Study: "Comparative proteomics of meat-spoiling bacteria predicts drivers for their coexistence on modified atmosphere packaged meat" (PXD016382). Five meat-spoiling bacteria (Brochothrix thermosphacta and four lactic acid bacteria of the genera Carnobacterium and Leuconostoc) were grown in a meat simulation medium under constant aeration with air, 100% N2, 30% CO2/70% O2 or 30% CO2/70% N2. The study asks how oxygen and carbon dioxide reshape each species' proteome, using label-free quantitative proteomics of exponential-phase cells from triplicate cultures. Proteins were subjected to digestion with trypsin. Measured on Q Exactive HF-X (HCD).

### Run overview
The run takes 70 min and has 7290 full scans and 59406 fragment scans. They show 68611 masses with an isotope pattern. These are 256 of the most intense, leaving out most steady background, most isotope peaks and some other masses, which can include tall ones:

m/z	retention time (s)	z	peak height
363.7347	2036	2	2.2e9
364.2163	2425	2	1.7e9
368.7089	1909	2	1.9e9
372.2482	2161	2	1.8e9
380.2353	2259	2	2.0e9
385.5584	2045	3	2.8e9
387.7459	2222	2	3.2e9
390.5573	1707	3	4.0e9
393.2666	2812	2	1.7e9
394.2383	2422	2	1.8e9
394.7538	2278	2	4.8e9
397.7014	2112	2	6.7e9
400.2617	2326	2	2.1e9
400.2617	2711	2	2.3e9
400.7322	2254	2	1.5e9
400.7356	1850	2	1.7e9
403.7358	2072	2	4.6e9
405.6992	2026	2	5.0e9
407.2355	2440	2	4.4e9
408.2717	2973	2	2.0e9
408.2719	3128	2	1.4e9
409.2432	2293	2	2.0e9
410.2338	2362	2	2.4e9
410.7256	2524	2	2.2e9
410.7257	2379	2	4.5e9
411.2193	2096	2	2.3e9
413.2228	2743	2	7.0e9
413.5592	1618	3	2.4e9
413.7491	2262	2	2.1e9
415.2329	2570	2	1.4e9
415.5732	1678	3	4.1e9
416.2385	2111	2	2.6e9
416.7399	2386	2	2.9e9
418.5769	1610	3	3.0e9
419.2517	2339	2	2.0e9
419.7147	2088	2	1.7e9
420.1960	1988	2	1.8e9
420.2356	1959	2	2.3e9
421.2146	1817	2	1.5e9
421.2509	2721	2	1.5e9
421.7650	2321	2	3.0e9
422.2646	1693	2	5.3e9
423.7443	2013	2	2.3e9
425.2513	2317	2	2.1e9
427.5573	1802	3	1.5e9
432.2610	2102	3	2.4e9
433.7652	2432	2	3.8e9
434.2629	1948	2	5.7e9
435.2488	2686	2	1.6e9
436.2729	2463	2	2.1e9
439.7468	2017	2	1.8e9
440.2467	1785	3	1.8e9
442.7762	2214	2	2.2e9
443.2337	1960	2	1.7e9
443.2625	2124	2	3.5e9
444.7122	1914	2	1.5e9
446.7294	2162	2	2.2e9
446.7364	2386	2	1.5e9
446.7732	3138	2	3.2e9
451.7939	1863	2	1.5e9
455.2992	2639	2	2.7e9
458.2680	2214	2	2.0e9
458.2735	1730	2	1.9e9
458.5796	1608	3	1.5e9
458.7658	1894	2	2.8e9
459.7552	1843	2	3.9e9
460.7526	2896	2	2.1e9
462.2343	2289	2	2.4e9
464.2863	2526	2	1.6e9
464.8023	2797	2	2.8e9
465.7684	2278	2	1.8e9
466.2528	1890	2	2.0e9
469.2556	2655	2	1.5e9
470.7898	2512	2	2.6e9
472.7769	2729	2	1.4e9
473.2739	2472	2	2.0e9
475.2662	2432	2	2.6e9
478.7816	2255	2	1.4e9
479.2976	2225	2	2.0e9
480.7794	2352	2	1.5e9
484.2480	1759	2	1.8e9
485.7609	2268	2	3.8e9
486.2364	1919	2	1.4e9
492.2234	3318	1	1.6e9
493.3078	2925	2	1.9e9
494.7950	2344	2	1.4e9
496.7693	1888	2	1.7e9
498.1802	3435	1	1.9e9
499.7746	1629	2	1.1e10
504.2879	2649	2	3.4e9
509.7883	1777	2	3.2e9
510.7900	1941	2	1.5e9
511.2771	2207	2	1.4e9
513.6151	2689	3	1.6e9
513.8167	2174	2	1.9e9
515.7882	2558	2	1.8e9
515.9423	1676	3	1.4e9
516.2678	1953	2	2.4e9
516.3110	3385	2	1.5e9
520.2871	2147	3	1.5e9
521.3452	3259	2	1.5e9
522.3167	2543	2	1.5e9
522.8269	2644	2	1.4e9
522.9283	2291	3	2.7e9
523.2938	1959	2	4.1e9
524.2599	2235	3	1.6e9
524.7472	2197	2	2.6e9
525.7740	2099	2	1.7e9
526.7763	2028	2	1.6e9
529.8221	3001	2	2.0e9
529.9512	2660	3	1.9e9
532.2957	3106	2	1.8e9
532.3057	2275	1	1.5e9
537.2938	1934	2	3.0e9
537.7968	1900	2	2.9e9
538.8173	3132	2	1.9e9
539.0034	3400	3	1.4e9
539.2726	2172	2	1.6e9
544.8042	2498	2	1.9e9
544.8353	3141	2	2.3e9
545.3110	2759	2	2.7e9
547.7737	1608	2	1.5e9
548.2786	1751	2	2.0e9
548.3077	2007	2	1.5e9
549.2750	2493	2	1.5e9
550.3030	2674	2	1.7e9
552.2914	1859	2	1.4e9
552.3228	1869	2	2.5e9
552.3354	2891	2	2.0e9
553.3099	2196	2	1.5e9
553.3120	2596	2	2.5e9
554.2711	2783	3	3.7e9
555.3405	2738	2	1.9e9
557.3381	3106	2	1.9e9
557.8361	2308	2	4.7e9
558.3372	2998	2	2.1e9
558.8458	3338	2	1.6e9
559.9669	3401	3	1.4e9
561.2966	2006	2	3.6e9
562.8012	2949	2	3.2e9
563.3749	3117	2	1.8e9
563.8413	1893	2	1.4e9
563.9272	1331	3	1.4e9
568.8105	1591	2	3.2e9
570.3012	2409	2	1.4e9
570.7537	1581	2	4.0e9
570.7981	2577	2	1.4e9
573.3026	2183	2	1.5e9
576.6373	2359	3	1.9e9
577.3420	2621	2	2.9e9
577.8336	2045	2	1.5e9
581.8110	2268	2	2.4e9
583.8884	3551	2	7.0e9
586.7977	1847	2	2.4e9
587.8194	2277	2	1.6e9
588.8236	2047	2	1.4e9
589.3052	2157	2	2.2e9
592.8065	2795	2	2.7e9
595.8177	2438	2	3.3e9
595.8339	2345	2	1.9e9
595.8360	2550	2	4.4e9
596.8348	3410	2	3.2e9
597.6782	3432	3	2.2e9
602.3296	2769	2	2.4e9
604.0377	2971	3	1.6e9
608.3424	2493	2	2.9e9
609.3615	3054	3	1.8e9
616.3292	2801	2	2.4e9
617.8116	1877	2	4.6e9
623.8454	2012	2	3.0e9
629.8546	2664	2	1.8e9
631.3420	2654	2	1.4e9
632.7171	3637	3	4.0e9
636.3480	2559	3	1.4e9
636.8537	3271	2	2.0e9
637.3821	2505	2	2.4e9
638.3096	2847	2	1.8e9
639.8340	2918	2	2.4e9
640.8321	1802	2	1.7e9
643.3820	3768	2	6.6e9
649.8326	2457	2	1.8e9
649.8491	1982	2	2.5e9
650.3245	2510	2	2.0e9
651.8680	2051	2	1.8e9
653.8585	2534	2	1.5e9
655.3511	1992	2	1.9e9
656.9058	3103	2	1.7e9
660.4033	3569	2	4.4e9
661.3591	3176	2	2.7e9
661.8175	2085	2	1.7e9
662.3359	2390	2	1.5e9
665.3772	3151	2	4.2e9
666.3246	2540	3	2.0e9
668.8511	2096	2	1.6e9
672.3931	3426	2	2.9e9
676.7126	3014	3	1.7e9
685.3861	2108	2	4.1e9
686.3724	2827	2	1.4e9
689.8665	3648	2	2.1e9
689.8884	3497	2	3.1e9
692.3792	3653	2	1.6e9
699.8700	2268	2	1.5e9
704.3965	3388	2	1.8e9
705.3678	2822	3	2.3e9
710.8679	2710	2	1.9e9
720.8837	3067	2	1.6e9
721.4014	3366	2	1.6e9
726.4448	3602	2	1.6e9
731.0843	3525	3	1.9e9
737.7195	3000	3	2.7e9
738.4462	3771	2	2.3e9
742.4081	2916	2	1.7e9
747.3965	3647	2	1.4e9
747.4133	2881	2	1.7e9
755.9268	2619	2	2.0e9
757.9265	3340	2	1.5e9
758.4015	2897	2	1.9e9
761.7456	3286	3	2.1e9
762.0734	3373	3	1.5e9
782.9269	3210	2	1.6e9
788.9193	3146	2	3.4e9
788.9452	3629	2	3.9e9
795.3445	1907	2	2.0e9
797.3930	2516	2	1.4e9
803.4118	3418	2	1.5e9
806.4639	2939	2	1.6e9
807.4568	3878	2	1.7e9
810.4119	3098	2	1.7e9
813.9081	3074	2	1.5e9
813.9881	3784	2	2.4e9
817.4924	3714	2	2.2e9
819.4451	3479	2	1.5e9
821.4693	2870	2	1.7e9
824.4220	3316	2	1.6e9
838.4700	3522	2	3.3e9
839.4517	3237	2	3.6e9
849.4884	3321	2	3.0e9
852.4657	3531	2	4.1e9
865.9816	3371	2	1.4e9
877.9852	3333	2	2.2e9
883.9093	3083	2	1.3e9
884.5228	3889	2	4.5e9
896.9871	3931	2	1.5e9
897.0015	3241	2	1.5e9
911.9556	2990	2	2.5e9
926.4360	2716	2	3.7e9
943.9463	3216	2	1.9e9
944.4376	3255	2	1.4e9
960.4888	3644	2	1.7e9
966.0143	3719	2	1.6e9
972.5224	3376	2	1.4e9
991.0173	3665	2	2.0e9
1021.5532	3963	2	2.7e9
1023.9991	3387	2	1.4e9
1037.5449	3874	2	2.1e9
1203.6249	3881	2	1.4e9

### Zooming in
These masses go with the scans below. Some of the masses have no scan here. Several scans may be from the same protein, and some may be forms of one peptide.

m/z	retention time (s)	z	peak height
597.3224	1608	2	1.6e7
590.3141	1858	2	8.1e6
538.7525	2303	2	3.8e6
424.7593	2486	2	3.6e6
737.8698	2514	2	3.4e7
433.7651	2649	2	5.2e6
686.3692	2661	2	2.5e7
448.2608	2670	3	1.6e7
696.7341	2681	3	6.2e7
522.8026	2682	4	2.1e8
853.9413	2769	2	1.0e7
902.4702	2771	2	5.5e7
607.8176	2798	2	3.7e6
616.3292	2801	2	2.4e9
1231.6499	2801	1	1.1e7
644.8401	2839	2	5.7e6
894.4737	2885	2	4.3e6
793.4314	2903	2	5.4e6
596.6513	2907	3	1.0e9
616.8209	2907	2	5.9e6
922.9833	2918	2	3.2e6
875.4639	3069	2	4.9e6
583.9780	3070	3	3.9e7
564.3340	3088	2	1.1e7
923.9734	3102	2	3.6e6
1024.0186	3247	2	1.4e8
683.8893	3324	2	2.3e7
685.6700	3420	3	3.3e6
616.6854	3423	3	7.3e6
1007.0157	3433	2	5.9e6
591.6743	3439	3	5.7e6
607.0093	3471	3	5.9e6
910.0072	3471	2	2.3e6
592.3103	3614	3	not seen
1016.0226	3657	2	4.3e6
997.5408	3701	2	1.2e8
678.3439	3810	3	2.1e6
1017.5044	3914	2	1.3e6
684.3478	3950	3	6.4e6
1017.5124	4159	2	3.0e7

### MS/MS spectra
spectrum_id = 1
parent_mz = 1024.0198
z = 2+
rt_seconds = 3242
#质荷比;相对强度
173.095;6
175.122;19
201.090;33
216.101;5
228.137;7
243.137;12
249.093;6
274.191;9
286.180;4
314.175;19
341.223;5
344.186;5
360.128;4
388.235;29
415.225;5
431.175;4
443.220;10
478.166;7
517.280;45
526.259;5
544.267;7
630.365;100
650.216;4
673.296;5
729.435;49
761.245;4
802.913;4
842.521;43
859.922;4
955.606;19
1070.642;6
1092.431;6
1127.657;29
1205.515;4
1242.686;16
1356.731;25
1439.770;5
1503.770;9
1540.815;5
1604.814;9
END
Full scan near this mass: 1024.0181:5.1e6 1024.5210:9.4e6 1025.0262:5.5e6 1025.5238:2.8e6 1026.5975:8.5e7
Candidates, best first:
- AEIETM[Oxidation]NDGDILVLENVR (prob. 99%)
Protein: Phosphoglycerate kinase (pgk, A0A1D2KJJ8)
Fragment matches: y(1) (175.12), y(2) (274.19), y(3) (388.24), y(4) (517.28), y(5) (630.37), y(6) (729.44), y(7) (842.52), y(8) (955.61), y(9) (1070.64), y(10) (1127.66), y(11) (1242.69), y(12) (1356.73), y(13) (1503.77), y(14) (1604.81), y(14)++ (802.91), b(2) (201.09), b(3) (314.18), b(4) (443.22), b(5) (544.27), b(10) (1092.43), b(11) (1205.52), y(13)-CH4SO (1439.77), y(14)-CH4SO (1540.82), b(5)-H2O (526.26), b(6)-H2O (673.30), a(2) (173.10), a(3) (286.18), a(4) (415.23), int(EI) (243.14), int(TM[Oxidation]) (249.09), int(IET) (344.19), int(TM[Oxidation]ND) (478.17)

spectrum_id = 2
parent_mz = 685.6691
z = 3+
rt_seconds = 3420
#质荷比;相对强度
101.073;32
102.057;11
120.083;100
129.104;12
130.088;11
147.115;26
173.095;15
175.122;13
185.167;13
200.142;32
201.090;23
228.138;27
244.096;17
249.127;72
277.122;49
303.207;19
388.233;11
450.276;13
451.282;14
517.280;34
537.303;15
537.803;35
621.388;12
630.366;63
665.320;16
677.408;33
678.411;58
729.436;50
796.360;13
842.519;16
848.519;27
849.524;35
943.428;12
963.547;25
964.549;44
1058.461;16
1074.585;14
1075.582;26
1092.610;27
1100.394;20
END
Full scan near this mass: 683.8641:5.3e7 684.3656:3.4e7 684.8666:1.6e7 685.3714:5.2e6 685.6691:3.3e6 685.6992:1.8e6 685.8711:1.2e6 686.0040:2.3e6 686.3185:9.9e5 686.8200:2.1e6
Candidates, best first:
- AEIETMNDGDILVLENVR with an aluminium ion in place of three protons (+23.958 Da); the site is not settled (prob. 40%)
Protein: Phosphoglycerate kinase (pgk, A0A1D2KJJ8), if the peptide is right
Fragment matches: y(1) (175.12), y(3) (388.23), y(4) (517.28), y(5) (630.37), y(6) (729.44), y(7) (842.52), b(2) (201.09), b(10) (1100.39), a(2) (173.10), immonium E (102.06)

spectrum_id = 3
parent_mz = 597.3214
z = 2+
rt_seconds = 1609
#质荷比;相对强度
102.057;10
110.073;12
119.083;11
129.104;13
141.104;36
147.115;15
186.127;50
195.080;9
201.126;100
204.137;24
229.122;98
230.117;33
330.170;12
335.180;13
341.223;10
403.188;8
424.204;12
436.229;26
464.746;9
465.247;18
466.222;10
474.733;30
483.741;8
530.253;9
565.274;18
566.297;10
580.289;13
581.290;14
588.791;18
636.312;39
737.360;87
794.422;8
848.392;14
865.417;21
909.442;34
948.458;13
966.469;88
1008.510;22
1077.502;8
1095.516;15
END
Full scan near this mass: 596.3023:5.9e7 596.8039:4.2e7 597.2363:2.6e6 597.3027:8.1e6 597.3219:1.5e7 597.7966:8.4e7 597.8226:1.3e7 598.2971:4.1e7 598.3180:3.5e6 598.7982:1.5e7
Candidates, best first:
- K[Carbamidomethyl]VDEAYGAGVK (prob. 30%)
- [Carbamidomethyl]-KVDEAYGAGVK (prob. 10%)
The doubt is over which residue is modified.
Protein: Phosphoglycerate kinase (pgk, A0A1D2KJJ8), if the peptide is right
Fragment matches (top candidate): y(1) (147.12), y(8) (794.42), y(9) (909.44), y(10) (1008.51), b(9) (948.46), b(9)++ (474.73), y(1)-H2O (129.10), b(9)-NH3++ (466.22), immonium E (102.06)

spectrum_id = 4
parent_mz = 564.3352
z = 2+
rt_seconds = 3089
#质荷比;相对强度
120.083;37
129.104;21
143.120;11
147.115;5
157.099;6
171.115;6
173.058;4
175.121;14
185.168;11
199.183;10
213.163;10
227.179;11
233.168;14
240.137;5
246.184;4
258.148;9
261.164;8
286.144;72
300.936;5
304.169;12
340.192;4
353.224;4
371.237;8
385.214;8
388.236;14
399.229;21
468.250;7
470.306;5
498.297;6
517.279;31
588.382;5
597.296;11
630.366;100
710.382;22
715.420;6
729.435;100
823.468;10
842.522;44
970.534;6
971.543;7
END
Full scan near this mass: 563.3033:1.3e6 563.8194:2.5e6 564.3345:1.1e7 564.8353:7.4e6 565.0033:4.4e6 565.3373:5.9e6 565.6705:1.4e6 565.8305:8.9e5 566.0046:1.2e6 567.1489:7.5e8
Relative to scan 1, this peptide measures about 919.37 Da lighter. Recurring here: that scan's y(1), y(3), y(4), y(5), y(6) and y(7). Shifted by that mass: scan 1's b(10) to 173.06 (b(2) here), b(11) to 286.14 (b(3) here).
Candidates, best first:
- GDILVLENVR (prob. 99%)
Protein: Phosphoglycerate kinase (pgk, A0A1D2KJJ8)
Fragment matches: y(1) (175.12), y(3) (388.24), y(4) (517.28), y(5) (630.37), y(6) (729.44), y(7) (842.52), b(2) (173.06), b(3) (286.14), b(4) (399.23), b(5) (498.30), a(3) (258.15), a(5) (470.31), int(LV-CO) (185.17), int(IL-CO) (199.18), int(LV) (213.16), int(IL) (227.18)

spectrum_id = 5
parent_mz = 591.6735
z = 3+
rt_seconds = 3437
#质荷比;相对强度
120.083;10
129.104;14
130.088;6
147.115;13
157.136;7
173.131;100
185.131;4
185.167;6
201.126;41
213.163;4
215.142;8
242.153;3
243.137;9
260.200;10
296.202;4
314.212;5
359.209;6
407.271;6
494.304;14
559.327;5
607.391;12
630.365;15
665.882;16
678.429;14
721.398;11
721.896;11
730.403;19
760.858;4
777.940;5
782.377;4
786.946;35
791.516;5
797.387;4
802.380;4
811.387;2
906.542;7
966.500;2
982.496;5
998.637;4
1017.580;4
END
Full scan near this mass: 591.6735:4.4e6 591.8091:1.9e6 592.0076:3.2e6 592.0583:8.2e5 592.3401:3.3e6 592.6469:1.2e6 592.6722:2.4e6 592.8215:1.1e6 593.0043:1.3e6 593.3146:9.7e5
Candidates, best first:
- SLLEAD[Dehydrated]KQDLALSFLK (prob. 90%)
Protein: Phosphoglycerate kinase (pgk, A0A1D2KJJ8)
Fragment matches: y(1) (147.12), y(2) (260.20), y(3) (407.27), y(4) (494.30), y(5) (607.39), y(6) (678.43), y(7) (791.52), y(8) (906.54), y(11)++ (630.37), y(12)++ (665.88), y(13)++ (730.40), y(14)++ (786.95), b(2) (201.13), b(3) (314.21), b(9) (982.50), y(1)-H2O (129.10), y(1)-NH3 (130.09), y(9)-NH3 (1017.58), y(13)-NH3++ (721.90), y(14)-H2O++ (777.94), b(3)-H2O (296.20), b(7)-H2O (721.40), a(2) (173.13), int(LA-CO) (157.14), int(LA) (185.13), int(LE-CO) (215.14), int(LE) (243.14), immonium F (120.08)

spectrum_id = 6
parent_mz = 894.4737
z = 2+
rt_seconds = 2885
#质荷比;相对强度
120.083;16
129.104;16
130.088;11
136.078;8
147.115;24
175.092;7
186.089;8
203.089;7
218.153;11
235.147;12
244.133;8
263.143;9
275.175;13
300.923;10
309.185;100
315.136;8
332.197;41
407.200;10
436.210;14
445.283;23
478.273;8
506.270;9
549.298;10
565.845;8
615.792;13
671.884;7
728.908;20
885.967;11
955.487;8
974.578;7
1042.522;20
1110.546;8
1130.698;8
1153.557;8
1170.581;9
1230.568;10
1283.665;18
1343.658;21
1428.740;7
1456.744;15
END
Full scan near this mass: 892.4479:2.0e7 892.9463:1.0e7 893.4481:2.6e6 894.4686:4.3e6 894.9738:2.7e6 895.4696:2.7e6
Candidates, best first:
- AMENPDRPFTAIIGGAK (prob. 99%)
Protein: Phosphoglycerate kinase (pgk, A0A1D2KJJ8)
Fragment matches: y(1) (147.12), y(2) (218.15), y(3) (275.18), y(4) (332.20), y(5) (445.28), y(10) (974.58), y(11)++ (565.85), y(13)++ (671.88), y(14)++ (728.91), b(2) (203.09), b(11) (1230.57), b(11)++ (615.79), b(12) (1343.66), b(13) (1456.74), y(1)-H2O (129.10), y(1)-NH3 (130.09), a(2) (175.09), a(13) (1428.74), parent-NH3++ (885.97), int(GGA) (186.09), immonium F (120.08)

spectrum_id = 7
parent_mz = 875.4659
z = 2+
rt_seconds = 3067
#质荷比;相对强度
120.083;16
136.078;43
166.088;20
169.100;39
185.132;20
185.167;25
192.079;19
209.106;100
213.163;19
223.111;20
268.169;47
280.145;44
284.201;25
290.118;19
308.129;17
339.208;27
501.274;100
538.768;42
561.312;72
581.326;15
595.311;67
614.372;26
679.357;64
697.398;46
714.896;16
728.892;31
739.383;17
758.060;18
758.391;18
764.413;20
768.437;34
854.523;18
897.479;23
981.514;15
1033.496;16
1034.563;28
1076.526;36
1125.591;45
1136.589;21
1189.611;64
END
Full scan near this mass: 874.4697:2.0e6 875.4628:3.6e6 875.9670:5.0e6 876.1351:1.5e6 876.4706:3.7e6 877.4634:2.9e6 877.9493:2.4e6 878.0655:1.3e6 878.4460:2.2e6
Candidates, best first:
- AHASTTGIAHEIPAVAGF (prob. 99%)
Protein: Phosphoglycerate kinase (pgk, A0A1D2KJJ8)
Fragment matches: y(1) (166.09), y(2) (223.11), y(6) (561.31), b(2) (209.11), b(3) (280.15), b(8) (739.38), b(11) (1076.53), b(11)++ (538.77), b(12) (1189.61), b(12)++ (595.31), b(14)++ (679.36), b(15)++ (728.89), b(16)++ (764.41), int(PA) (169.10), int(IA) (185.13), int(PAV) (268.17), int(PAVA) (339.21), immonium F (120.08)

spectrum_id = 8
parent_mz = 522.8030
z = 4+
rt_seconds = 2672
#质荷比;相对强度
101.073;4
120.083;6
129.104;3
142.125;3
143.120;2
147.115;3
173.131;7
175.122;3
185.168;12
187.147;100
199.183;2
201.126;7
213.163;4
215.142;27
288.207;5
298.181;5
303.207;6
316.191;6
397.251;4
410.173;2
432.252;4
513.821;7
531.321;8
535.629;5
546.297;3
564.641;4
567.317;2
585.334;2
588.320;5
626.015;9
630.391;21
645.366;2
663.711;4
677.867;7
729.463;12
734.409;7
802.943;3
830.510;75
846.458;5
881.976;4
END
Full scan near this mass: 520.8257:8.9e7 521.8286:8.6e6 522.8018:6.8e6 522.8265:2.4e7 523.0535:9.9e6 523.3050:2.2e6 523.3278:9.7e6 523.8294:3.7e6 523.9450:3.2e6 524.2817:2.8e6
Candidates, best first:
- VLLASHLGRPNGEVVEELR (prob. 99%)
Protein: Phosphoglycerate kinase (pgk, A0A1D2KJJ8)
Fragment matches: y(1) (175.12), y(2) (288.21), y(4) (546.30), y(5) (645.37), y(12)++ (677.87), y(13)++ (734.41), y(14)++ (802.94), y(14)+++ (535.63), y(15)++ (846.46), y(15)+++ (564.64), y(16)++ (881.98), y(16)+++ (588.32), y(17)+++ (626.02), y(18)+++ (663.71), b(2) (213.16), b(10)-H2O++ (513.82), a(2) (185.17)
Looks chimeric with: TITVVVEGVK, charge 2, m/z 522.83; its peaks: y(1) (147.12), b(2) (215.14), y(3) (303.21), b(3) (316.19), y(4) (432.25), y(5) (531.32), y(6) (630.39), y(7) (729.46), y(8) (830.51)

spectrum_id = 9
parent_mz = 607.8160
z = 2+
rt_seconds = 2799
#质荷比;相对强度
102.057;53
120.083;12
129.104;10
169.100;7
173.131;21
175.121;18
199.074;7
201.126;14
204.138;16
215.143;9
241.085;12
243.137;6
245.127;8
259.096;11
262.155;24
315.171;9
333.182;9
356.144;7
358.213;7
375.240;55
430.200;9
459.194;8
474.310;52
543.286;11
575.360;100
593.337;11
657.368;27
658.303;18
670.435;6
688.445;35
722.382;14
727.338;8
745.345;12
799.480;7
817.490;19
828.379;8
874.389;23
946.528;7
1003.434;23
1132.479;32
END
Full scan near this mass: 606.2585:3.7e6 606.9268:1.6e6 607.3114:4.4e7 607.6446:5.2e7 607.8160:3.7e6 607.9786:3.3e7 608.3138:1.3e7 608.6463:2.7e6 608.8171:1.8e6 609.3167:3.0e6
Candidates, best first:
- VDFN[Ammonia-loss]VPLQDGK (prob. 35%)
Protein: Phosphoglycerate kinase (pgk, A0A1D2KJJ8), if the peptide is right
Fragment matches: y(2) (204.14), y(6) (657.37), b(4) (459.19), y(4)-NH3 (430.20), y(5)-NH3 (543.29), immonium F (120.08)

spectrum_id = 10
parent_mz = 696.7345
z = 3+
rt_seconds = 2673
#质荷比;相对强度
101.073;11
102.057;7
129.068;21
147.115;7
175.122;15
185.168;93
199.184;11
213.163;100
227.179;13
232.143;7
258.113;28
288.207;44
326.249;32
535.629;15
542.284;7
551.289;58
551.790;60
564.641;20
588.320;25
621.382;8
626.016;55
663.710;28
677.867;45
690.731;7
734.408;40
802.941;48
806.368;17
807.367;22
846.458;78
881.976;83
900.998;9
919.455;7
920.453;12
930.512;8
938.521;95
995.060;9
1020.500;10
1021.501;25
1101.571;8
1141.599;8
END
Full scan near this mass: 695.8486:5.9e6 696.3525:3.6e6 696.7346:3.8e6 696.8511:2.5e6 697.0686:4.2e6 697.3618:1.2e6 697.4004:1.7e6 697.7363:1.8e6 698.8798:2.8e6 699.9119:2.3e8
The same neutral mass as scan 8, at another charge and at about the same time. The peaks in common include scan 8's y(12)++, y(13)++, y(14)++, y(15)++, y(16)++, y(16)+++, y(17)+++ and y(18)+++.
Candidates, best first:
- VLLASHLGRPNGEVVEELR (prob. 99%)
Protein: Phosphoglycerate kinase (pgk, A0A1D2KJJ8)
Fragment matches: y(1) (175.12), y(2) (288.21), y(8) (930.51), y(10) (1141.60), y(12)++ (677.87), y(13)++ (734.41), y(14)++ (802.94), y(15)++ (846.46), y(16)++ (881.98), y(16)+++ (588.32), y(17)++ (938.52), y(17)+++ (626.02), y(18)++ (995.06), y(18)+++ (663.71), b(2) (213.16), b(3) (326.25), b(6) (621.38), b(17)++ (901.00), a(2) (185.17), parent-H2O+++ (690.73), int(LL-CO) (199.18), int(LL) (227.18), immonium E (102.06)

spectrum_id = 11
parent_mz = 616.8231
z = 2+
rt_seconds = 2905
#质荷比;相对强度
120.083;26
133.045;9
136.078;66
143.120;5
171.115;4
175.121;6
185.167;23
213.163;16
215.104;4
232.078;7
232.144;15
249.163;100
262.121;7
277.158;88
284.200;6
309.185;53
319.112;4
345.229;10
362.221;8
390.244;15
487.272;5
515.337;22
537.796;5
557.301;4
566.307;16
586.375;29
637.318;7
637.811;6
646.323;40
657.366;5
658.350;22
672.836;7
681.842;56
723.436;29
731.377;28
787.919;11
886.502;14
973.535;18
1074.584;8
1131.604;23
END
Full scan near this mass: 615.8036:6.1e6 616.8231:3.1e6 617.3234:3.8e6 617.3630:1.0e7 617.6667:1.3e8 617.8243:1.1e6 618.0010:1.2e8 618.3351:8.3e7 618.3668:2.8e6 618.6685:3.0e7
Candidates, best first: unidentified

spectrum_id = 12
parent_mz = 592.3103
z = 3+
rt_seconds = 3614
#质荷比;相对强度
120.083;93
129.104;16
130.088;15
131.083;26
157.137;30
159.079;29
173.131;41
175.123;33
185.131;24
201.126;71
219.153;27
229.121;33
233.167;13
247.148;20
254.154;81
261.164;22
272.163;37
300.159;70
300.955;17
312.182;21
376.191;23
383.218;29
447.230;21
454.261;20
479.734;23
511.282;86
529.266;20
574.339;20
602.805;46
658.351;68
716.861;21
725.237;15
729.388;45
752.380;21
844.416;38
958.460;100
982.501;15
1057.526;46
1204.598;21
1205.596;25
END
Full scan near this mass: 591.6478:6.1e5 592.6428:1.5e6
Candidates, best first:
- ASLADIFVNDAFGAAHR (prob. 99%)
Protein: Phosphoglycerate kinase (pgk, A0A1D2KJJ8)
Fragment matches: y(1) (175.12), y(2) (312.18), y(3) (383.22), y(4) (454.26), y(5) (511.28), y(6) (658.35), y(7) (729.39), y(8) (844.42), y(9) (958.46), y(9)++ (479.73), y(10) (1057.53), y(10)++ (529.27), y(11) (1204.60), y(11)++ (602.81), y(13)++ (716.86), y(14)++ (752.38), b(2) (159.08), b(3) (272.16), b(3)-H2O (254.15), a(2) (131.08), int(LA-CO) (157.14), int(SL-CO) (173.13), int(LA) (185.13), int(SL) (201.13), int(FV-CO) (219.15), int(DI) (229.12), int(IF-CO) (233.17), int(FV) (247.15), int(IF) (261.16), int(LAD) (300.16), int(DIF) (376.19), int(ADIF) (447.23), immonium F (120.08), y(11) 13C (1205.60)

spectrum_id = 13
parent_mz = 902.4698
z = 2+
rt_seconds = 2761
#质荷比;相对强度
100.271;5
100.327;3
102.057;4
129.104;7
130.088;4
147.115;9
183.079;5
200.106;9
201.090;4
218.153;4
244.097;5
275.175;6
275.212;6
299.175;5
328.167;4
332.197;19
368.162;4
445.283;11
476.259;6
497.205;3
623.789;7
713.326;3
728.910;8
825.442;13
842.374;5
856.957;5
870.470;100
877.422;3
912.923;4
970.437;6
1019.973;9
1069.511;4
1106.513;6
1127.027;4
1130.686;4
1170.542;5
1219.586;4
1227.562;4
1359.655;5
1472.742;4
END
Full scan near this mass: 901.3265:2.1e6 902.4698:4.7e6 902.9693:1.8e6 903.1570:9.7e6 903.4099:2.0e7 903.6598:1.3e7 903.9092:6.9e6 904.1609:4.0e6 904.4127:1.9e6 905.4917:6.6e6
Relative to scan 6, the neutral mass is about 15.99 Da heavier. Recurring here: that scan's y(1), y(2), y(3), y(4), y(5) and y(14)++. Shifted by that mass, divided by the ion's charge: scan 6's b(11)++ to 623.79, b(12) to 1359.66, b(13) to 1472.74.
Candidates, best first:
- AM[Oxidation]ENPDRPFTAIIGGAK (prob. 99%)
Protein: Phosphoglycerate kinase (pgk, A0A1D2KJJ8)
Fragment matches: y(1) (147.12), y(2) (218.15), y(3) (275.18), y(4) (332.20), y(5) (445.28), y(11) (1130.69), y(14)++ (728.91), b(11)++ (623.79), b(12) (1359.66), b(13) (1472.74), y(1)-H2O (129.10), y(1)-NH3 (130.09), parent-CH4SO++ (870.47), int(IGGA) (299.18), immonium E (102.06)

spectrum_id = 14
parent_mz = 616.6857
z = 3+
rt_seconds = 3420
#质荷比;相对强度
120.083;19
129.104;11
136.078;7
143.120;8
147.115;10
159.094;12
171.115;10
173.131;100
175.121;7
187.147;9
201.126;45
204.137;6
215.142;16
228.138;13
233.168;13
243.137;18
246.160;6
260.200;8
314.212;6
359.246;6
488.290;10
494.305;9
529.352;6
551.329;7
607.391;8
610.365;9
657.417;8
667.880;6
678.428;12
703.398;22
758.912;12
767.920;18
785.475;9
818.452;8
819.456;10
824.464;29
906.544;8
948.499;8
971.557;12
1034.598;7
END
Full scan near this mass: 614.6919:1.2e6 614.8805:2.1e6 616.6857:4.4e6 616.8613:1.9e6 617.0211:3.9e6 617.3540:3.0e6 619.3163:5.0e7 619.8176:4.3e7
Relative to scan 5, the neutral mass is about 75.04 Da heavier. The peaks in common include that scan's b(2), b(3), y(1), y(2), y(4), y(5), y(6) and y(8). Moved by the same mass, divided by the ion's charge: that scan's y(11)++ to 667.88, y(12)++ to 703.40, y(13)++ to 767.92, y(14)++ to 824.46.
Candidates, best first:
- SLLEADK[Carbamidomethyl]QDLALSFLK (prob. 85%)
Protein: Phosphoglycerate kinase (pgk, A0A1D2KJJ8)
Fragment matches: y(1) (147.12), y(2) (260.20), y(3)++ (204.14), y(4) (494.31), y(5) (607.39), y(6) (678.43), y(8) (906.54), y(9) (1034.60), y(10)++ (610.37), y(11)++ (667.88), y(12)++ (703.40), y(13)++ (767.92), y(14)++ (824.46), b(2) (201.13), b(3) (314.21), y(1)-H2O (129.10), y(13)-H2O++ (758.91), a(2) (173.13), int(LE-CO) (215.14), int(LE) (243.14), immonium F (120.08)

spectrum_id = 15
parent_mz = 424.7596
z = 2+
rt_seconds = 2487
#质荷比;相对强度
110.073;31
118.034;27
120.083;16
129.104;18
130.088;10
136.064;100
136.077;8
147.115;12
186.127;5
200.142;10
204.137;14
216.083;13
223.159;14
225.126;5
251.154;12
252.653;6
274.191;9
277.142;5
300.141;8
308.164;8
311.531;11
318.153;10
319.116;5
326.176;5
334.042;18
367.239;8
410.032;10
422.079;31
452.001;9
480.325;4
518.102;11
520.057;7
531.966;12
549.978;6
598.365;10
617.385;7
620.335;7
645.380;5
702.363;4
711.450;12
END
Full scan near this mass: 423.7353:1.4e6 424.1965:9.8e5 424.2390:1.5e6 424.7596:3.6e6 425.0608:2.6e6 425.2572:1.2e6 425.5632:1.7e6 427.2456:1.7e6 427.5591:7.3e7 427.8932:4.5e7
Candidates, best first:
- HLAD[Dehydrated]LLGK (prob. 85%)
Protein: Phosphoglycerate kinase (pgk, A0A1D2KJJ8)
Fragment matches: y(1) (147.12), y(2) (204.14), y(6) (598.37), y(7) (711.45), b(2) (251.15), b(6) (645.38), y(1)-H2O (129.10), y(1)-NH3 (130.09), y(2)-H2O (186.13), a(2) (223.16), a(6) (617.39), immonium H (110.07)

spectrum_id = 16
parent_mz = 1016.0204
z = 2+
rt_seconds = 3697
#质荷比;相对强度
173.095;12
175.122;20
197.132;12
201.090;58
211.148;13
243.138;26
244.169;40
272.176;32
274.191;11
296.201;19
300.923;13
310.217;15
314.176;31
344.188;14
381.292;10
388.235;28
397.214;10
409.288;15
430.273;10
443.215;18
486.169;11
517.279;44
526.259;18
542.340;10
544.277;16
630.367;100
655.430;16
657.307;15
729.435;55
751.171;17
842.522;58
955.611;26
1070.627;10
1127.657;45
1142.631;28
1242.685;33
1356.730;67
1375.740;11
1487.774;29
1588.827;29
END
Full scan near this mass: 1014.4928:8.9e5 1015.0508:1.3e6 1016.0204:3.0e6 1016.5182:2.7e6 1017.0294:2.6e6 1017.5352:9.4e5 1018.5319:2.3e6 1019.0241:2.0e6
Against scan 1, this peptide measures about 16.00 Da lighter. Shared peaks include that scan's y(5), y(6), y(7), y(8), y(9), y(10), y(11) and y(12). Moved by the same mass: that scan's y(13) to 1487.77, y(14) to 1588.83.
Candidates, best first:
- AEIETMNDGDILVLENVR (prob. 99%)
Protein: Phosphoglycerate kinase (pgk, A0A1D2KJJ8)
Fragment matches: y(1) (175.12), y(2) (274.19), y(3) (388.24), y(4) (517.28), y(5) (630.37), y(6) (729.44), y(7) (842.52), y(8) (955.61), y(9) (1070.63), y(10) (1127.66), y(11) (1242.69), y(12) (1356.73), y(13) (1487.77), y(14) (1588.83), b(2) (201.09), b(3) (314.18), b(4) (443.22), b(5)-H2O (526.26), b(6)-H2O (657.31), a(2) (173.10), int(EI) (243.14), int(IET) (344.19)

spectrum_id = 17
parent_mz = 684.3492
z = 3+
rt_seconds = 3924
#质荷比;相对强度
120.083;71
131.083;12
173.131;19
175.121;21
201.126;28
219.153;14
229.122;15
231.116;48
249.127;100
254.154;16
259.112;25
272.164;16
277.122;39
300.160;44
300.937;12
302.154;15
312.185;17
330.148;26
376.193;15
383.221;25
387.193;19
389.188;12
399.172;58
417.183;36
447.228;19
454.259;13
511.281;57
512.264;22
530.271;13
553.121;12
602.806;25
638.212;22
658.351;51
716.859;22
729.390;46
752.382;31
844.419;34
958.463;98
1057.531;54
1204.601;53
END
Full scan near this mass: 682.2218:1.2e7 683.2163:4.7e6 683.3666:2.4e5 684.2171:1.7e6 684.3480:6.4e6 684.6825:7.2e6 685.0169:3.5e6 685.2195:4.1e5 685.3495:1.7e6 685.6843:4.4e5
Compared with scan 12, the neutral mass is about 276.12 Da heavier. Shared peaks include scan 12's y(7), y(8), y(9), y(10), y(11), y(11)++, y(13)++ and y(14)++.
Candidates, best first:
- EFASLADIFVNDAFGAAHR (prob. 99%)
Protein: Phosphoglycerate kinase (pgk, A0A1D2KJJ8)
Fragment matches: y(1) (175.12), y(2) (312.19), y(3) (383.22), y(4) (454.26), y(5) (511.28), y(6) (658.35), y(7) (729.39), y(8) (844.42), y(9) (958.46), y(10) (1057.53), y(11) (1204.60), y(11)++ (602.81), y(13)++ (716.86), y(14)++ (752.38), b(2) (277.12), b(2)-H2O (259.11), b(3)-H2O (330.15), b(4)-H2O (417.18), b(5)-H2O (530.27), a(2) (249.13), int(SL-CO) (173.13), int(SL) (201.13), int(DI) (229.12), int(ASL-H2O) (254.15), int(ASL) (272.16), int(LAD) (300.16), int(DIF) (376.19), int(SLAD) (387.19), int(ADIF) (447.23), immonium F (120.08)

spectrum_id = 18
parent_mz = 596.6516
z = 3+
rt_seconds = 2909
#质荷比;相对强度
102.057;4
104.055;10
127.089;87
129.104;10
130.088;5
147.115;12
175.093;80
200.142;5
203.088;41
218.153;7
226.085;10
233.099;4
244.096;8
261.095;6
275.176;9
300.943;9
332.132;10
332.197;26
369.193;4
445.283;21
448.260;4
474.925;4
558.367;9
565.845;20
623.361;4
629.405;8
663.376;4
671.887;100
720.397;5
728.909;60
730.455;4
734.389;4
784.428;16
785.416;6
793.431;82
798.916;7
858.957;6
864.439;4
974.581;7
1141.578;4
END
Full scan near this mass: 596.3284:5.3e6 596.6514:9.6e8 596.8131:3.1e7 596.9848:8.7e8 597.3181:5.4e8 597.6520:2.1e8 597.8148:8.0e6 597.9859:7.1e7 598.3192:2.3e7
Same neutral mass as scan 6, at another charge and at about the same time. Recurring here: that scan's y(2), y(3), y(4), y(5), y(10), y(11)++, y(13)++ and y(14)++.
Candidates, best first:
- AMENPDRPFTAIIGGAK (prob. 99%)
Protein: Phosphoglycerate kinase (pgk, A0A1D2KJJ8)
Fragment matches: y(1) (147.12), y(2) (218.15), y(3) (275.18), y(4) (332.20), y(5) (445.28), y(6) (558.37), y(7) (629.41), y(8) (730.46), y(10) (974.58), y(11)++ (565.85), y(12)++ (623.36), y(13)++ (671.89), y(14)++ (728.91), y(15)++ (793.43), y(16)++ (858.96), b(2) (203.09), b(3) (332.13), y(1)-H2O (129.10), y(1)-NH3 (130.09), y(2)-H2O (200.14), y(13)-NH3++ (663.38), y(14)-NH3++ (720.40), y(15)-H2O++ (784.43), a(2) (175.09), int(EN-H2O) (226.09), int(ME-CO) (233.10), int(EN) (244.10), int(ME) (261.10), int(PDR) (369.19), immonium E (102.06), immonium M (104.06)

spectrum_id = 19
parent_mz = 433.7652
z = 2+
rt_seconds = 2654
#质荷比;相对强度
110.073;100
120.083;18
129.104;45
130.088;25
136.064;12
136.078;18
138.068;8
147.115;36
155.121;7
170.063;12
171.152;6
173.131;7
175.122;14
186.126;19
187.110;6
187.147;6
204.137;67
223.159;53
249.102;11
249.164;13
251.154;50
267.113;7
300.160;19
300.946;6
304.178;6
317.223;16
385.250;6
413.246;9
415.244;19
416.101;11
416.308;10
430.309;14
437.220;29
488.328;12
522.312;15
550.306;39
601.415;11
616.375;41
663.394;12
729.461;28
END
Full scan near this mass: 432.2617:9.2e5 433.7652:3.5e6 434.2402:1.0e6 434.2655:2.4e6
Against scan 15, this peptide measures about 18.01 Da heavier. Shared peaks include that scan's b(2), y(1) and y(2). Shifted by that mass: scan 15's b(6) to 663.39, y(6) to 616.38, y(7) to 729.46.
Candidates, best first:
- HLADLLGK (prob. 95%)
Protein: Phosphoglycerate kinase (pgk, A0A1D2KJJ8)
Fragment matches: y(1) (147.12), y(2) (204.14), y(3) (317.22), y(4) (430.31), y(6) (616.38), y(7) (729.46), b(2) (251.15), b(4) (437.22), b(5) (550.31), b(6) (663.39), y(1)-H2O (129.10), y(1)-NH3 (130.09), y(2)-H2O (186.13), y(2)-NH3 (187.11), b(3)-H2O (304.18), a(2) (223.16), a(5) (522.31), int(LAD) (300.16), int(LADL) (413.25), immonium H (110.07)

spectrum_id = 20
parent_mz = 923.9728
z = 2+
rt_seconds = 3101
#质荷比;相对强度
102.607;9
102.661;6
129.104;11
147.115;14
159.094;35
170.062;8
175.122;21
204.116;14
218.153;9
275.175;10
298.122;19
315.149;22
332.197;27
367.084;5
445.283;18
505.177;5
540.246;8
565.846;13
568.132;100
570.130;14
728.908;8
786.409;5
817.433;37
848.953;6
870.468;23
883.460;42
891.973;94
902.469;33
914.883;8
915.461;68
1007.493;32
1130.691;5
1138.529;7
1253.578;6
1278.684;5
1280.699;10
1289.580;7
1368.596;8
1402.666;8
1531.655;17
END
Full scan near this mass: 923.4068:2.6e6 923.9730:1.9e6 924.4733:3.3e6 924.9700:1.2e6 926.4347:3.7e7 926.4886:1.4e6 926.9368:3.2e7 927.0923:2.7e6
Relative to scan 13, the neutral mass is about 43.01 Da heavier. Recurring here: that scan's y(1), y(2), y(3), y(4), y(5), y(11) and y(14)++. Shifted by that mass: scan 13's b(12) to 1402.67.
Candidates, best first:
- [Carbamyl]-AM[Oxidation]ENPDRPFTAIIGGAK (prob. 85%)
Protein: Phosphoglycerate kinase (pgk, A0A1D2KJJ8)
Fragment matches: y(1) (147.12), y(2) (218.15), y(3) (275.18), y(4) (332.20), y(5) (445.28), y(11) (1130.69), y(11)++ (565.85), y(14)++ (728.91), b(4) (505.18), b(11) (1289.58), b(12) (1402.67), y(1)-H2O (129.10), parent-CH4SO++ (891.97), parent-NH3++ (915.46)

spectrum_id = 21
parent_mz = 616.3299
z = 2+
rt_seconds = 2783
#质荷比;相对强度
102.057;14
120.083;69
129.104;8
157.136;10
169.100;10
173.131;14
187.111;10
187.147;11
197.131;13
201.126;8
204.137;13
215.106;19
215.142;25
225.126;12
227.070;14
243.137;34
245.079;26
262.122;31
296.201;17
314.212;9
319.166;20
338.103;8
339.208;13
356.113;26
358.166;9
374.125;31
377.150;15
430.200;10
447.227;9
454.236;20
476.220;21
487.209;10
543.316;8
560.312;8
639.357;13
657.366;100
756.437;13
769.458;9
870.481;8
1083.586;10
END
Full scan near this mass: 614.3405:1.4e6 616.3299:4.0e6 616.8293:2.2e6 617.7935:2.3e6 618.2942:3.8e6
Candidates, best first:
- VDFNVPLQDGK (prob. 99%)
Protein: Phosphoglycerate kinase (pgk, A0A1D2KJJ8)
Fragment matches: y(2) (204.14), y(3) (319.17), y(4) (447.23), y(5) (560.31), y(6) (657.37), y(7) (756.44), y(8) (870.48), b(2) (215.11), b(4) (476.22), y(1)-H2O (129.10), y(4)-NH3 (430.20), y(6)-H2O (639.36), a(2) (187.11), int(VP) (197.13), int(FN) (262.12), int(PLQ) (339.21), int(DFN) (377.15), int(PLQD) (454.24), immonium F (120.08)

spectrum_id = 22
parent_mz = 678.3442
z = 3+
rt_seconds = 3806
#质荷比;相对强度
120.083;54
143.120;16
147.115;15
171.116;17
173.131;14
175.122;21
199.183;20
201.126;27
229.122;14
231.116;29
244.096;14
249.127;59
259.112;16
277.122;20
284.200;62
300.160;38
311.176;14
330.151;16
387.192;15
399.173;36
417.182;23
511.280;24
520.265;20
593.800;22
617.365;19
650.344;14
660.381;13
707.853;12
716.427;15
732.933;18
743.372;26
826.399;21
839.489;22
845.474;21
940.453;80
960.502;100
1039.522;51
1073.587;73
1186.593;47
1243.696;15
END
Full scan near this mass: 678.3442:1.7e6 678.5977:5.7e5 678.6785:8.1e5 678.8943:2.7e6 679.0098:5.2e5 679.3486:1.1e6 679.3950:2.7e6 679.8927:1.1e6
Compared with scan 17, the neutral mass is about 18.01 Da lighter. Recurring here: scan 17's b(2), y(1) and y(5). Shifted by that mass, divided by the ion's charge: scan 17's y(9) to 940.45, y(10) to 1039.52, y(11) to 1186.59, y(11)++ to 593.80, y(13)++ to 707.85.
Candidates, best first:
- EFASLADIFVND[Dehydrated]AFGAAHR (prob. 85%)
Protein: Phosphoglycerate kinase (pgk, A0A1D2KJJ8)
Fragment matches: y(1) (175.12), y(5) (511.28), y(9) (940.45), y(10) (1039.52), y(10)++ (520.27), y(11) (1186.59), y(11)++ (593.80), y(12)++ (650.34), y(13)++ (707.85), y(14)++ (743.37), b(2) (277.12), b(2)-H2O (259.11), b(3)-H2O (330.15), b(4)-H2O (417.18), a(2) (249.13), int(SL-CO) (173.13), int(SL) (201.13), int(DI) (229.12), int(LAD) (300.16), int(SLAD) (387.19), immonium F (120.08)

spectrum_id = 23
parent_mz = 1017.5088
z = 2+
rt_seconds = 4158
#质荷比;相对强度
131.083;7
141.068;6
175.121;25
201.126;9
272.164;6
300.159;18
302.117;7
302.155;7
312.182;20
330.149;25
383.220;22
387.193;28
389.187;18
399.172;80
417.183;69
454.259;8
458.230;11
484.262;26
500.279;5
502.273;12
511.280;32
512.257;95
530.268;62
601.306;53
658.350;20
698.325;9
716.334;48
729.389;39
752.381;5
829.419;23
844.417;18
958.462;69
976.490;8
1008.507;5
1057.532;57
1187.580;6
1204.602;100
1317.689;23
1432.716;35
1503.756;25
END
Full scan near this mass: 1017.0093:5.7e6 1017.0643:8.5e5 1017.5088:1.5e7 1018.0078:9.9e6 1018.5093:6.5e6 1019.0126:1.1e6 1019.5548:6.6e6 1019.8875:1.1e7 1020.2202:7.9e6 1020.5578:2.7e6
Candidates, best first: unidentified

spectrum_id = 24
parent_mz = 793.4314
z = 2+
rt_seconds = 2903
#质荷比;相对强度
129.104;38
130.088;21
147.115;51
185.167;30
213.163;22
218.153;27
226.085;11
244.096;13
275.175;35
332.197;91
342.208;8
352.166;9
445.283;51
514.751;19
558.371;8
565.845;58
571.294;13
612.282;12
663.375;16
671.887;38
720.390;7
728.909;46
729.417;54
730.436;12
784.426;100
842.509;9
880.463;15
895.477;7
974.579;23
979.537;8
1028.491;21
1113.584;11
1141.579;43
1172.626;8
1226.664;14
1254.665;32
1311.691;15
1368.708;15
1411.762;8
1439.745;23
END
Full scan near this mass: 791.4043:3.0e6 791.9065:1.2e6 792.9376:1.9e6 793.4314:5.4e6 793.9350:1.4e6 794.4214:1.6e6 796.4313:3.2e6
Against scan 6, this peptide measures about 202.08 Da lighter. Shared peaks include scan 6's y(2), y(3), y(4), y(5), y(10), y(11)++, y(13)++ and y(14)++. Moved by the same mass, divided by the ion's charge: that scan's b(11) to 1028.49 (b(9) here), b(11)++ to 514.75 (b(9)++ here), b(12) to 1141.58 (b(10) here), b(13) to 1254.67 (b(11) here).
Candidates, best first:
- ENPDRPFTAIIGGAK (prob. 99%)
Protein: Phosphoglycerate kinase (pgk, A0A1D2KJJ8)
Fragment matches: y(1) (147.12), y(2) (218.15), y(3) (275.18), y(4) (332.20), y(5) (445.28), y(6) (558.37), y(10) (974.58), y(11)++ (565.85), y(13)++ (671.89), y(14)++ (728.91), b(2) (244.10), b(5) (612.28), b(9) (1028.49), b(9)++ (514.75), b(10) (1141.58), b(10)++ (571.29), b(11) (1254.67), b(12) (1311.69), b(13) (1368.71), b(14) (1439.75), y(1)-H2O (129.10), y(1)-NH3 (130.09), y(13)-NH3++ (663.38), y(14)-NH3++ (720.39), b(2)-H2O (226.09), a(10) (1113.58), a(11) (1226.66), parent-H2O++ (784.43), y(14)++ 13C (729.42)

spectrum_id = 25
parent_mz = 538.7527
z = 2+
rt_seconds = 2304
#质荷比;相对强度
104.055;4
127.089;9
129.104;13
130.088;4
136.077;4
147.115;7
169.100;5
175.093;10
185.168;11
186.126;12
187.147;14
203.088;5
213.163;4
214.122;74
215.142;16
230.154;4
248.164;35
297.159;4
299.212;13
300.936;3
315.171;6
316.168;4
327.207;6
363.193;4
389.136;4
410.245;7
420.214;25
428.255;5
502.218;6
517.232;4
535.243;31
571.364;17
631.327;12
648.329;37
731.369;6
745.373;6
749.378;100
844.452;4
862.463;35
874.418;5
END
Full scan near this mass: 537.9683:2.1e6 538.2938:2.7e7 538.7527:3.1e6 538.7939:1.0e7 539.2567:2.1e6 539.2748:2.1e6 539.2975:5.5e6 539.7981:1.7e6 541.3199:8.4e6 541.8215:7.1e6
Candidates, best first:
- AMENPDRPF (prob. 50%)
Protein: Phosphoglycerate kinase (pgk, A0A1D2KJJ8), if the peptide is right
Fragment matches: y(5) (631.33), y(5)++ (316.17), y(6) (745.37), y(7) (874.42), b(2) (203.09), a(2) (175.09), immonium M (104.06)

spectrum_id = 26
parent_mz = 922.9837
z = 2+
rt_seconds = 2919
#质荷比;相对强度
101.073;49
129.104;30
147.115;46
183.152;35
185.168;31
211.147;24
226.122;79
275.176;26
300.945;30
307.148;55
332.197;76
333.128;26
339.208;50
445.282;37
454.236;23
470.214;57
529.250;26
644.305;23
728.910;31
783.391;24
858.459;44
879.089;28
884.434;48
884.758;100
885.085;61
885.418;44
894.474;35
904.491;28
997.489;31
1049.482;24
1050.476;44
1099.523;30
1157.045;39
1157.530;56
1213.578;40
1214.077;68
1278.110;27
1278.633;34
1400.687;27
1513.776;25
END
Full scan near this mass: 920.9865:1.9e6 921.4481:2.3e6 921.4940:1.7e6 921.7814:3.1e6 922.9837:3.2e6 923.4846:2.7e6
Candidates, best first:
- [Carbamidomethyl]-AMENPDRPFTAIIGGAK (prob. 25%)
- AME[Carbamidomethyl]NPDRPFTAIIGGAK (prob. 10%)
The doubt is over which residue is modified.
Protein: Phosphoglycerate kinase (pgk, A0A1D2KJJ8), if the peptide is right
Fragment matches (top candidate): y(1) (147.12), y(3) (275.18), y(4) (332.20), y(5) (445.28), y(14)++ (728.91), b(11)++ (644.31), b(12) (1400.69), b(13) (1513.78), y(1)-H2O (129.10), a(1) (101.07)

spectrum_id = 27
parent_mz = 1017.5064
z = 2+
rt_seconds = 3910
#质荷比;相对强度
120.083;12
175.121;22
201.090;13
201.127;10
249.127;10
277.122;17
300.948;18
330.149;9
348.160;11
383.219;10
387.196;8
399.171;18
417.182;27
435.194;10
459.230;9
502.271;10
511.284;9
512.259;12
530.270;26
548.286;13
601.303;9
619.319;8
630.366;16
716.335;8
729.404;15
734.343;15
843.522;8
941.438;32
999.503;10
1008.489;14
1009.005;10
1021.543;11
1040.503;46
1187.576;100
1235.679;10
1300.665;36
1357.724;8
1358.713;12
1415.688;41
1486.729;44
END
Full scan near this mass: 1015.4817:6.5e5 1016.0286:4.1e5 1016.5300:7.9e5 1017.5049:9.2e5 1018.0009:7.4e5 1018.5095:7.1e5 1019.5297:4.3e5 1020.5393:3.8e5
Against scan 17, the neutral mass is about 17.03 Da lighter. Recurring here: scan 17's b(2), y(1), y(3) and y(5). Shifted by that mass: scan 17's y(9) to 941.44, y(10) to 1040.50, y(11) to 1187.58.
Candidates, best first:
- EFASLADIFVN[Ammonia-loss]DAFGAAHR (prob. 70%)
Protein: Phosphoglycerate kinase (pgk, A0A1D2KJJ8), if the peptide is right
Fragment matches: y(1) (175.12), y(3) (383.22), y(5) (511.28), y(9) (941.44), y(10) (1040.50), y(11) (1187.58), y(12) (1300.67), y(13) (1415.69), y(14) (1486.73), b(2) (277.12), b(3) (348.16), b(4) (435.19), b(5) (548.29), b(6) (619.32), b(7) (734.34), b(3)-H2O (330.15), b(4)-H2O (417.18), b(5)-H2O (530.27), b(6)-H2O (601.30), b(7)-H2O (716.34), a(2) (249.13), parent-H2O++ (1008.49), int(SL) (201.13), int(SLAD) (387.20), immonium F (120.08)

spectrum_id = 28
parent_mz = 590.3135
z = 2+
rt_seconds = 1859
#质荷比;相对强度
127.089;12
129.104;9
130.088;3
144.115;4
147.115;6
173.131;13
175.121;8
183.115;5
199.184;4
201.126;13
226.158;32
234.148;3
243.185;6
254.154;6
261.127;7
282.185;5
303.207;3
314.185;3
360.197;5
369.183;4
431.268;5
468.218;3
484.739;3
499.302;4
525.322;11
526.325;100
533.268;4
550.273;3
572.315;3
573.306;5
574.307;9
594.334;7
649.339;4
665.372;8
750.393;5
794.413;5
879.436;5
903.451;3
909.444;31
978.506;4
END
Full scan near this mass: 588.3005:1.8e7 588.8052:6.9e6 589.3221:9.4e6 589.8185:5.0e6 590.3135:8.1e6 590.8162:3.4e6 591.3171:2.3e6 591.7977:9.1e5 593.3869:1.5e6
Candidates, best first:
- [Carbamyl]-KVDEAYGAGVK (prob. 80%)
Protein: Phosphoglycerate kinase (pgk, A0A1D2KJJ8), if the peptide is right
Fragment matches: y(1) (147.12), y(3) (303.21), y(5) (431.27), y(6) (594.33), y(7) (665.37), y(8) (794.41), y(9) (909.44), y(1)-H2O (129.10), y(1)-NH3 (130.09), b(2)-NH3 (254.15), b(3)-NH3 (369.18), a(1) (144.12), a(2) (243.19)

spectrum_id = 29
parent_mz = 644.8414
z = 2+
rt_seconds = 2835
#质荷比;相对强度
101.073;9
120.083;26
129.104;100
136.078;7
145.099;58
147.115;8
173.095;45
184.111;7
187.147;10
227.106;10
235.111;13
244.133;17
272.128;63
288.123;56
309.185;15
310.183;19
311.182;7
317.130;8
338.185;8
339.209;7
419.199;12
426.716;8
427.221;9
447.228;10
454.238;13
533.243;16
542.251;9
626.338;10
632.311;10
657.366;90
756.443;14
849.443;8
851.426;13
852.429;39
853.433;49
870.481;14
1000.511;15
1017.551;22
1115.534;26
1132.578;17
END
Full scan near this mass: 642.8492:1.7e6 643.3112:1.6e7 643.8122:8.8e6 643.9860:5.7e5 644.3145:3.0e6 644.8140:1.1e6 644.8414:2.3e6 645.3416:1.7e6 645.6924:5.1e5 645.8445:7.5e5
Relative to scan 21, the neutral mass is about 57.02 Da heavier. Shared peaks include scan 21's y(4), y(6), y(7) and y(8). Moved by the same mass: scan 21's b(2) to 272.13, b(4) to 533.24.
Candidates, best first:
- [Carbamidomethyl]-VDFNVPLQDGK (prob. 85%)
Protein: Phosphoglycerate kinase (pgk, A0A1D2KJJ8)
Fragment matches: y(1) (147.12), y(4) (447.23), y(6) (657.37), y(7) (756.44), y(8) (870.48), y(9) (1017.55), y(10) (1132.58), b(2) (272.13), b(3) (419.20), b(4) (533.24), b(5) (632.31), a(1) (129.10), a(2) (244.13), int(PLQ) (339.21), int(PLQD) (454.24), immonium Q (101.07), immonium F (120.08)

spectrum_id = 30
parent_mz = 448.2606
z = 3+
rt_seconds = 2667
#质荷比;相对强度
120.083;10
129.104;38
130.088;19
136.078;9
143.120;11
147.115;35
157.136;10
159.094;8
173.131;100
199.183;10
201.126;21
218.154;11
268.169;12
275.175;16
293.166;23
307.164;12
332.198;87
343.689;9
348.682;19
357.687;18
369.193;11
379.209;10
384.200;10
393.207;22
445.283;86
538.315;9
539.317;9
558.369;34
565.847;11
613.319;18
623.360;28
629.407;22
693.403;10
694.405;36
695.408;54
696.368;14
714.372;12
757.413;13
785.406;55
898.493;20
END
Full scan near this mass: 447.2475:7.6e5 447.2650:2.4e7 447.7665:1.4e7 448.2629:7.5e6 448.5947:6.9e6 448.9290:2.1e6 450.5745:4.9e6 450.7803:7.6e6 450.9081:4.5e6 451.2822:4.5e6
Against scan 24, the neutral mass is about 243.09 Da lighter. Recurring here: that scan's y(1), y(2), y(3), y(4), y(5), y(6) and y(11)++. Shifted by that mass, divided by the ion's charge: that scan's b(5) to 369.19 (b(3) here), b(9) to 785.41 (b(7) here), b(9)++ to 393.21 (b(7)++ here), b(10) to 898.49 (b(8) here).
Candidates, best first:
- PDRPFTAIIGGAK (prob. 99%)
Protein: Phosphoglycerate kinase (pgk, A0A1D2KJJ8)
Fragment matches: y(1) (147.12), y(2) (218.15), y(3) (275.18), y(4) (332.20), y(5) (445.28), y(6) (558.37), y(7) (629.41), y(11)++ (565.85), y(12)++ (623.36), b(3) (369.19), b(5) (613.32), b(5)++ (307.16), b(6) (714.37), b(6)++ (357.69), b(7) (785.41), b(7)++ (393.21), b(8) (898.49), y(1)-H2O (129.10), y(1)-NH3 (130.09), y(2)-NH3 (201.13), b(6)-H2O++ (348.68), b(7)-H2O++ (384.20), a(7) (757.41), immonium F (120.08)

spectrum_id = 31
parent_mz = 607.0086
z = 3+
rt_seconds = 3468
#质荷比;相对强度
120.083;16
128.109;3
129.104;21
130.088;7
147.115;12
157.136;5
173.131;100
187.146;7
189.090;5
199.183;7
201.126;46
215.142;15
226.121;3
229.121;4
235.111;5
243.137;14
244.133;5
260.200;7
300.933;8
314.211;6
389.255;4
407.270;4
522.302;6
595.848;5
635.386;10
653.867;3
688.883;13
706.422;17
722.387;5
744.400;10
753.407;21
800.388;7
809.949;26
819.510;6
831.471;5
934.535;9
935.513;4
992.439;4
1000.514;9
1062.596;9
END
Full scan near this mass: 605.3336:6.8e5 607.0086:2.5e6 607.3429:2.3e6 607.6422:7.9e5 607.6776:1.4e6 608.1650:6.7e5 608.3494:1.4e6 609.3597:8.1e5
Against scan 14, this peptide measures about 29.03 Da lighter. The peaks in common include scan 14's b(2), b(3), y(1) and y(2). Shifted by that mass, divided by the ion's charge: that scan's y(10)++ to 595.85, y(12)++ to 688.88, y(13)++ to 753.41, y(14)++ to 809.95.
Candidates, best first:
- SLLEADKQDLALS[Formyl]FLK (prob. 90%)
Protein: Phosphoglycerate kinase (pgk, A0A1D2KJJ8)
Fragment matches: y(1) (147.12), y(2) (260.20), y(3) (407.27), y(4) (522.30), y(5) (635.39), y(6) (706.42), y(7) (819.51), y(8) (934.54), y(9) (1062.60), y(10)++ (595.85), y(12)++ (688.88), y(13)++ (753.41), y(14)++ (809.95), b(2) (201.13), b(3) (314.21), b(9) (1000.51), y(1)-H2O (129.10), y(1)-NH3 (130.09), y(13)-H2O++ (744.40), a(2) (173.13), int(LE-CO) (215.14), int(DL) (229.12), int(LE) (243.14), int(DK) (244.13), immonium F (120.08)

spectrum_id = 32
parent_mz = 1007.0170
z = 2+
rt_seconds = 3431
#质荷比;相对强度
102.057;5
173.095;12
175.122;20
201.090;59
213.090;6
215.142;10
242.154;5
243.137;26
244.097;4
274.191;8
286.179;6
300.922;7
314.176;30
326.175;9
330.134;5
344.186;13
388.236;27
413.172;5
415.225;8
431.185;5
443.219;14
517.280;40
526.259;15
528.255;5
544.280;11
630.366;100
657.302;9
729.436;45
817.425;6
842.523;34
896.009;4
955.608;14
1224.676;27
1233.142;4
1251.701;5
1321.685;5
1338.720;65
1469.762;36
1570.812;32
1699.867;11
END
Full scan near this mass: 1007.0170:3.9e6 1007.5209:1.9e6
Candidates, best first:
- AEIETMND[Dehydrated]GDILVLENVR (prob. 45%)
- AEIETMNDGD[Dehydrated]ILVLENVR (prob. 45%)
The doubt is over which residue is modified.
Protein: Phosphoglycerate kinase (pgk, A0A1D2KJJ8)
Fragment matches (top candidate): y(1) (175.12), y(2) (274.19), y(3) (388.24), y(4) (517.28), y(5) (630.37), y(6) (729.44), y(7) (842.52), y(8) (955.61), y(11) (1224.68), y(12) (1338.72), y(13) (1469.76), y(14) (1570.81), y(15) (1699.87), b(2) (201.09), b(3) (314.18), b(4) (443.22), y(12)-NH3 (1321.69), b(5)-H2O (526.26), b(6)-H2O (657.30), a(2) (173.10), a(3) (286.18), a(4) (415.23), int(EI-CO) (215.14), int(EI) (243.14), int(EN) (244.10), int(IET-H2O) (326.18), int(IET) (344.19), immonium E (102.06)

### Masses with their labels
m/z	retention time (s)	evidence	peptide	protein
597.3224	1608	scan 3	K[Carbamidomethyl]VDEAYGAGVK (only a guess)	pgk, if the peptide is right
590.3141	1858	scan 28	[Carbamyl]-KVDEAYGAGVK (uncertain)	pgk, if the peptide is right
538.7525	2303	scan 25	AMENPDRPF (uncertain)	pgk, if the peptide is right
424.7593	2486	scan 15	HLAD[Dehydrated]LLGK	pgk
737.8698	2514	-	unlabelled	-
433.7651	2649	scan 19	HLADLLGK	pgk
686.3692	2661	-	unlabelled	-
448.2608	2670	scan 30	PDRPFTAIIGGAK	pgk
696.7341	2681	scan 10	VLLASHLGRPNGEVVEELR	pgk
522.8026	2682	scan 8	VLLASHLGRPNGEVVEELR	pgk
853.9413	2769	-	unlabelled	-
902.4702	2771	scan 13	AM[Oxidation]ENPDRPFTAIIGGAK	pgk
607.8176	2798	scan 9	VDFN[Ammonia-loss]VPLQDGK (only a guess)	pgk, if the peptide is right
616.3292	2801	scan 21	VDFNVPLQDGK	pgk
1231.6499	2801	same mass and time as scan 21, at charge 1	VDFNVPLQDGK	pgk
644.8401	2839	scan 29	[Carbamidomethyl]-VDFNVPLQDGK	pgk
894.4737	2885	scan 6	AMENPDRPFTAIIGGAK	pgk
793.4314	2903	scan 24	ENPDRPFTAIIGGAK	pgk
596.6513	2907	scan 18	AMENPDRPFTAIIGGAK	pgk
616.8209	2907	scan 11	unlabelled	-
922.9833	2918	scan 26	[Carbamidomethyl]-AMENPDRPFTAIIGGAK (only a guess)	pgk, if the peptide is right
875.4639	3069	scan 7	AHASTTGIAHEIPAVAGF	pgk
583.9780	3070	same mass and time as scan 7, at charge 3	AHASTTGIAHEIPAVAGF	pgk
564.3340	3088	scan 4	GDILVLENVR	pgk
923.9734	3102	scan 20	[Carbamyl]-AM[Oxidation]ENPDRPFTAIIGGAK	pgk
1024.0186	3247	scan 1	AEIETM[Oxidation]NDGDILVLENVR	pgk
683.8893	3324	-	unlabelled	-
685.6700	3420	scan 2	AEIETMNDGDILVLENVR plus an aluminium ion in place of three protons (+23.958 Da), site not determined (only a guess)	pgk, if the peptide is right
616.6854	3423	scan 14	SLLEADK[Carbamidomethyl]QDLALSFLK	pgk
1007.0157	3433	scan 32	AEIETMND[Dehydrated]GDILVLENVR (site uncertain)	pgk
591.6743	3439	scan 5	SLLEAD[Dehydrated]KQDLALSFLK	pgk
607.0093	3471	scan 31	SLLEADKQDLALS[Formyl]FLK	pgk
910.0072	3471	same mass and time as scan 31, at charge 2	SLLEADKQDLALS[Formyl]FLK	pgk
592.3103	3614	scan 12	ASLADIFVNDAFGAAHR	pgk
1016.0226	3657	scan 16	AEIETMNDGDILVLENVR	pgk
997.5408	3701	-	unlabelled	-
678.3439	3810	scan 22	EFASLADIFVND[Dehydrated]AFGAAHR	pgk
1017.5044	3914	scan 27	EFASLADIFVN[Ammonia-loss]DAFGAAHR (uncertain)	pgk, if the peptide is right
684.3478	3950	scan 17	EFASLADIFVNDAFGAAHR	pgk
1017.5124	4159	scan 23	unlabelled	-

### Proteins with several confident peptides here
- Scans 1, 4, 5, 6, 7, 8, 10, 12, 13, 14, 15, 16, 17, 18, 19, 20, 21, 22, 24, 29, 30, 31 and 32: 12 peptides of Phosphoglycerate kinase (pgk, A0A1D2KJJ8). These scans cover residues 20-30, 54-72, 79-86, 101-118, 133-169, 181-197 and 236-251 of its 393 residues. Scans 2, 3, 9, 25, 26, 27 and 28 may belong here too.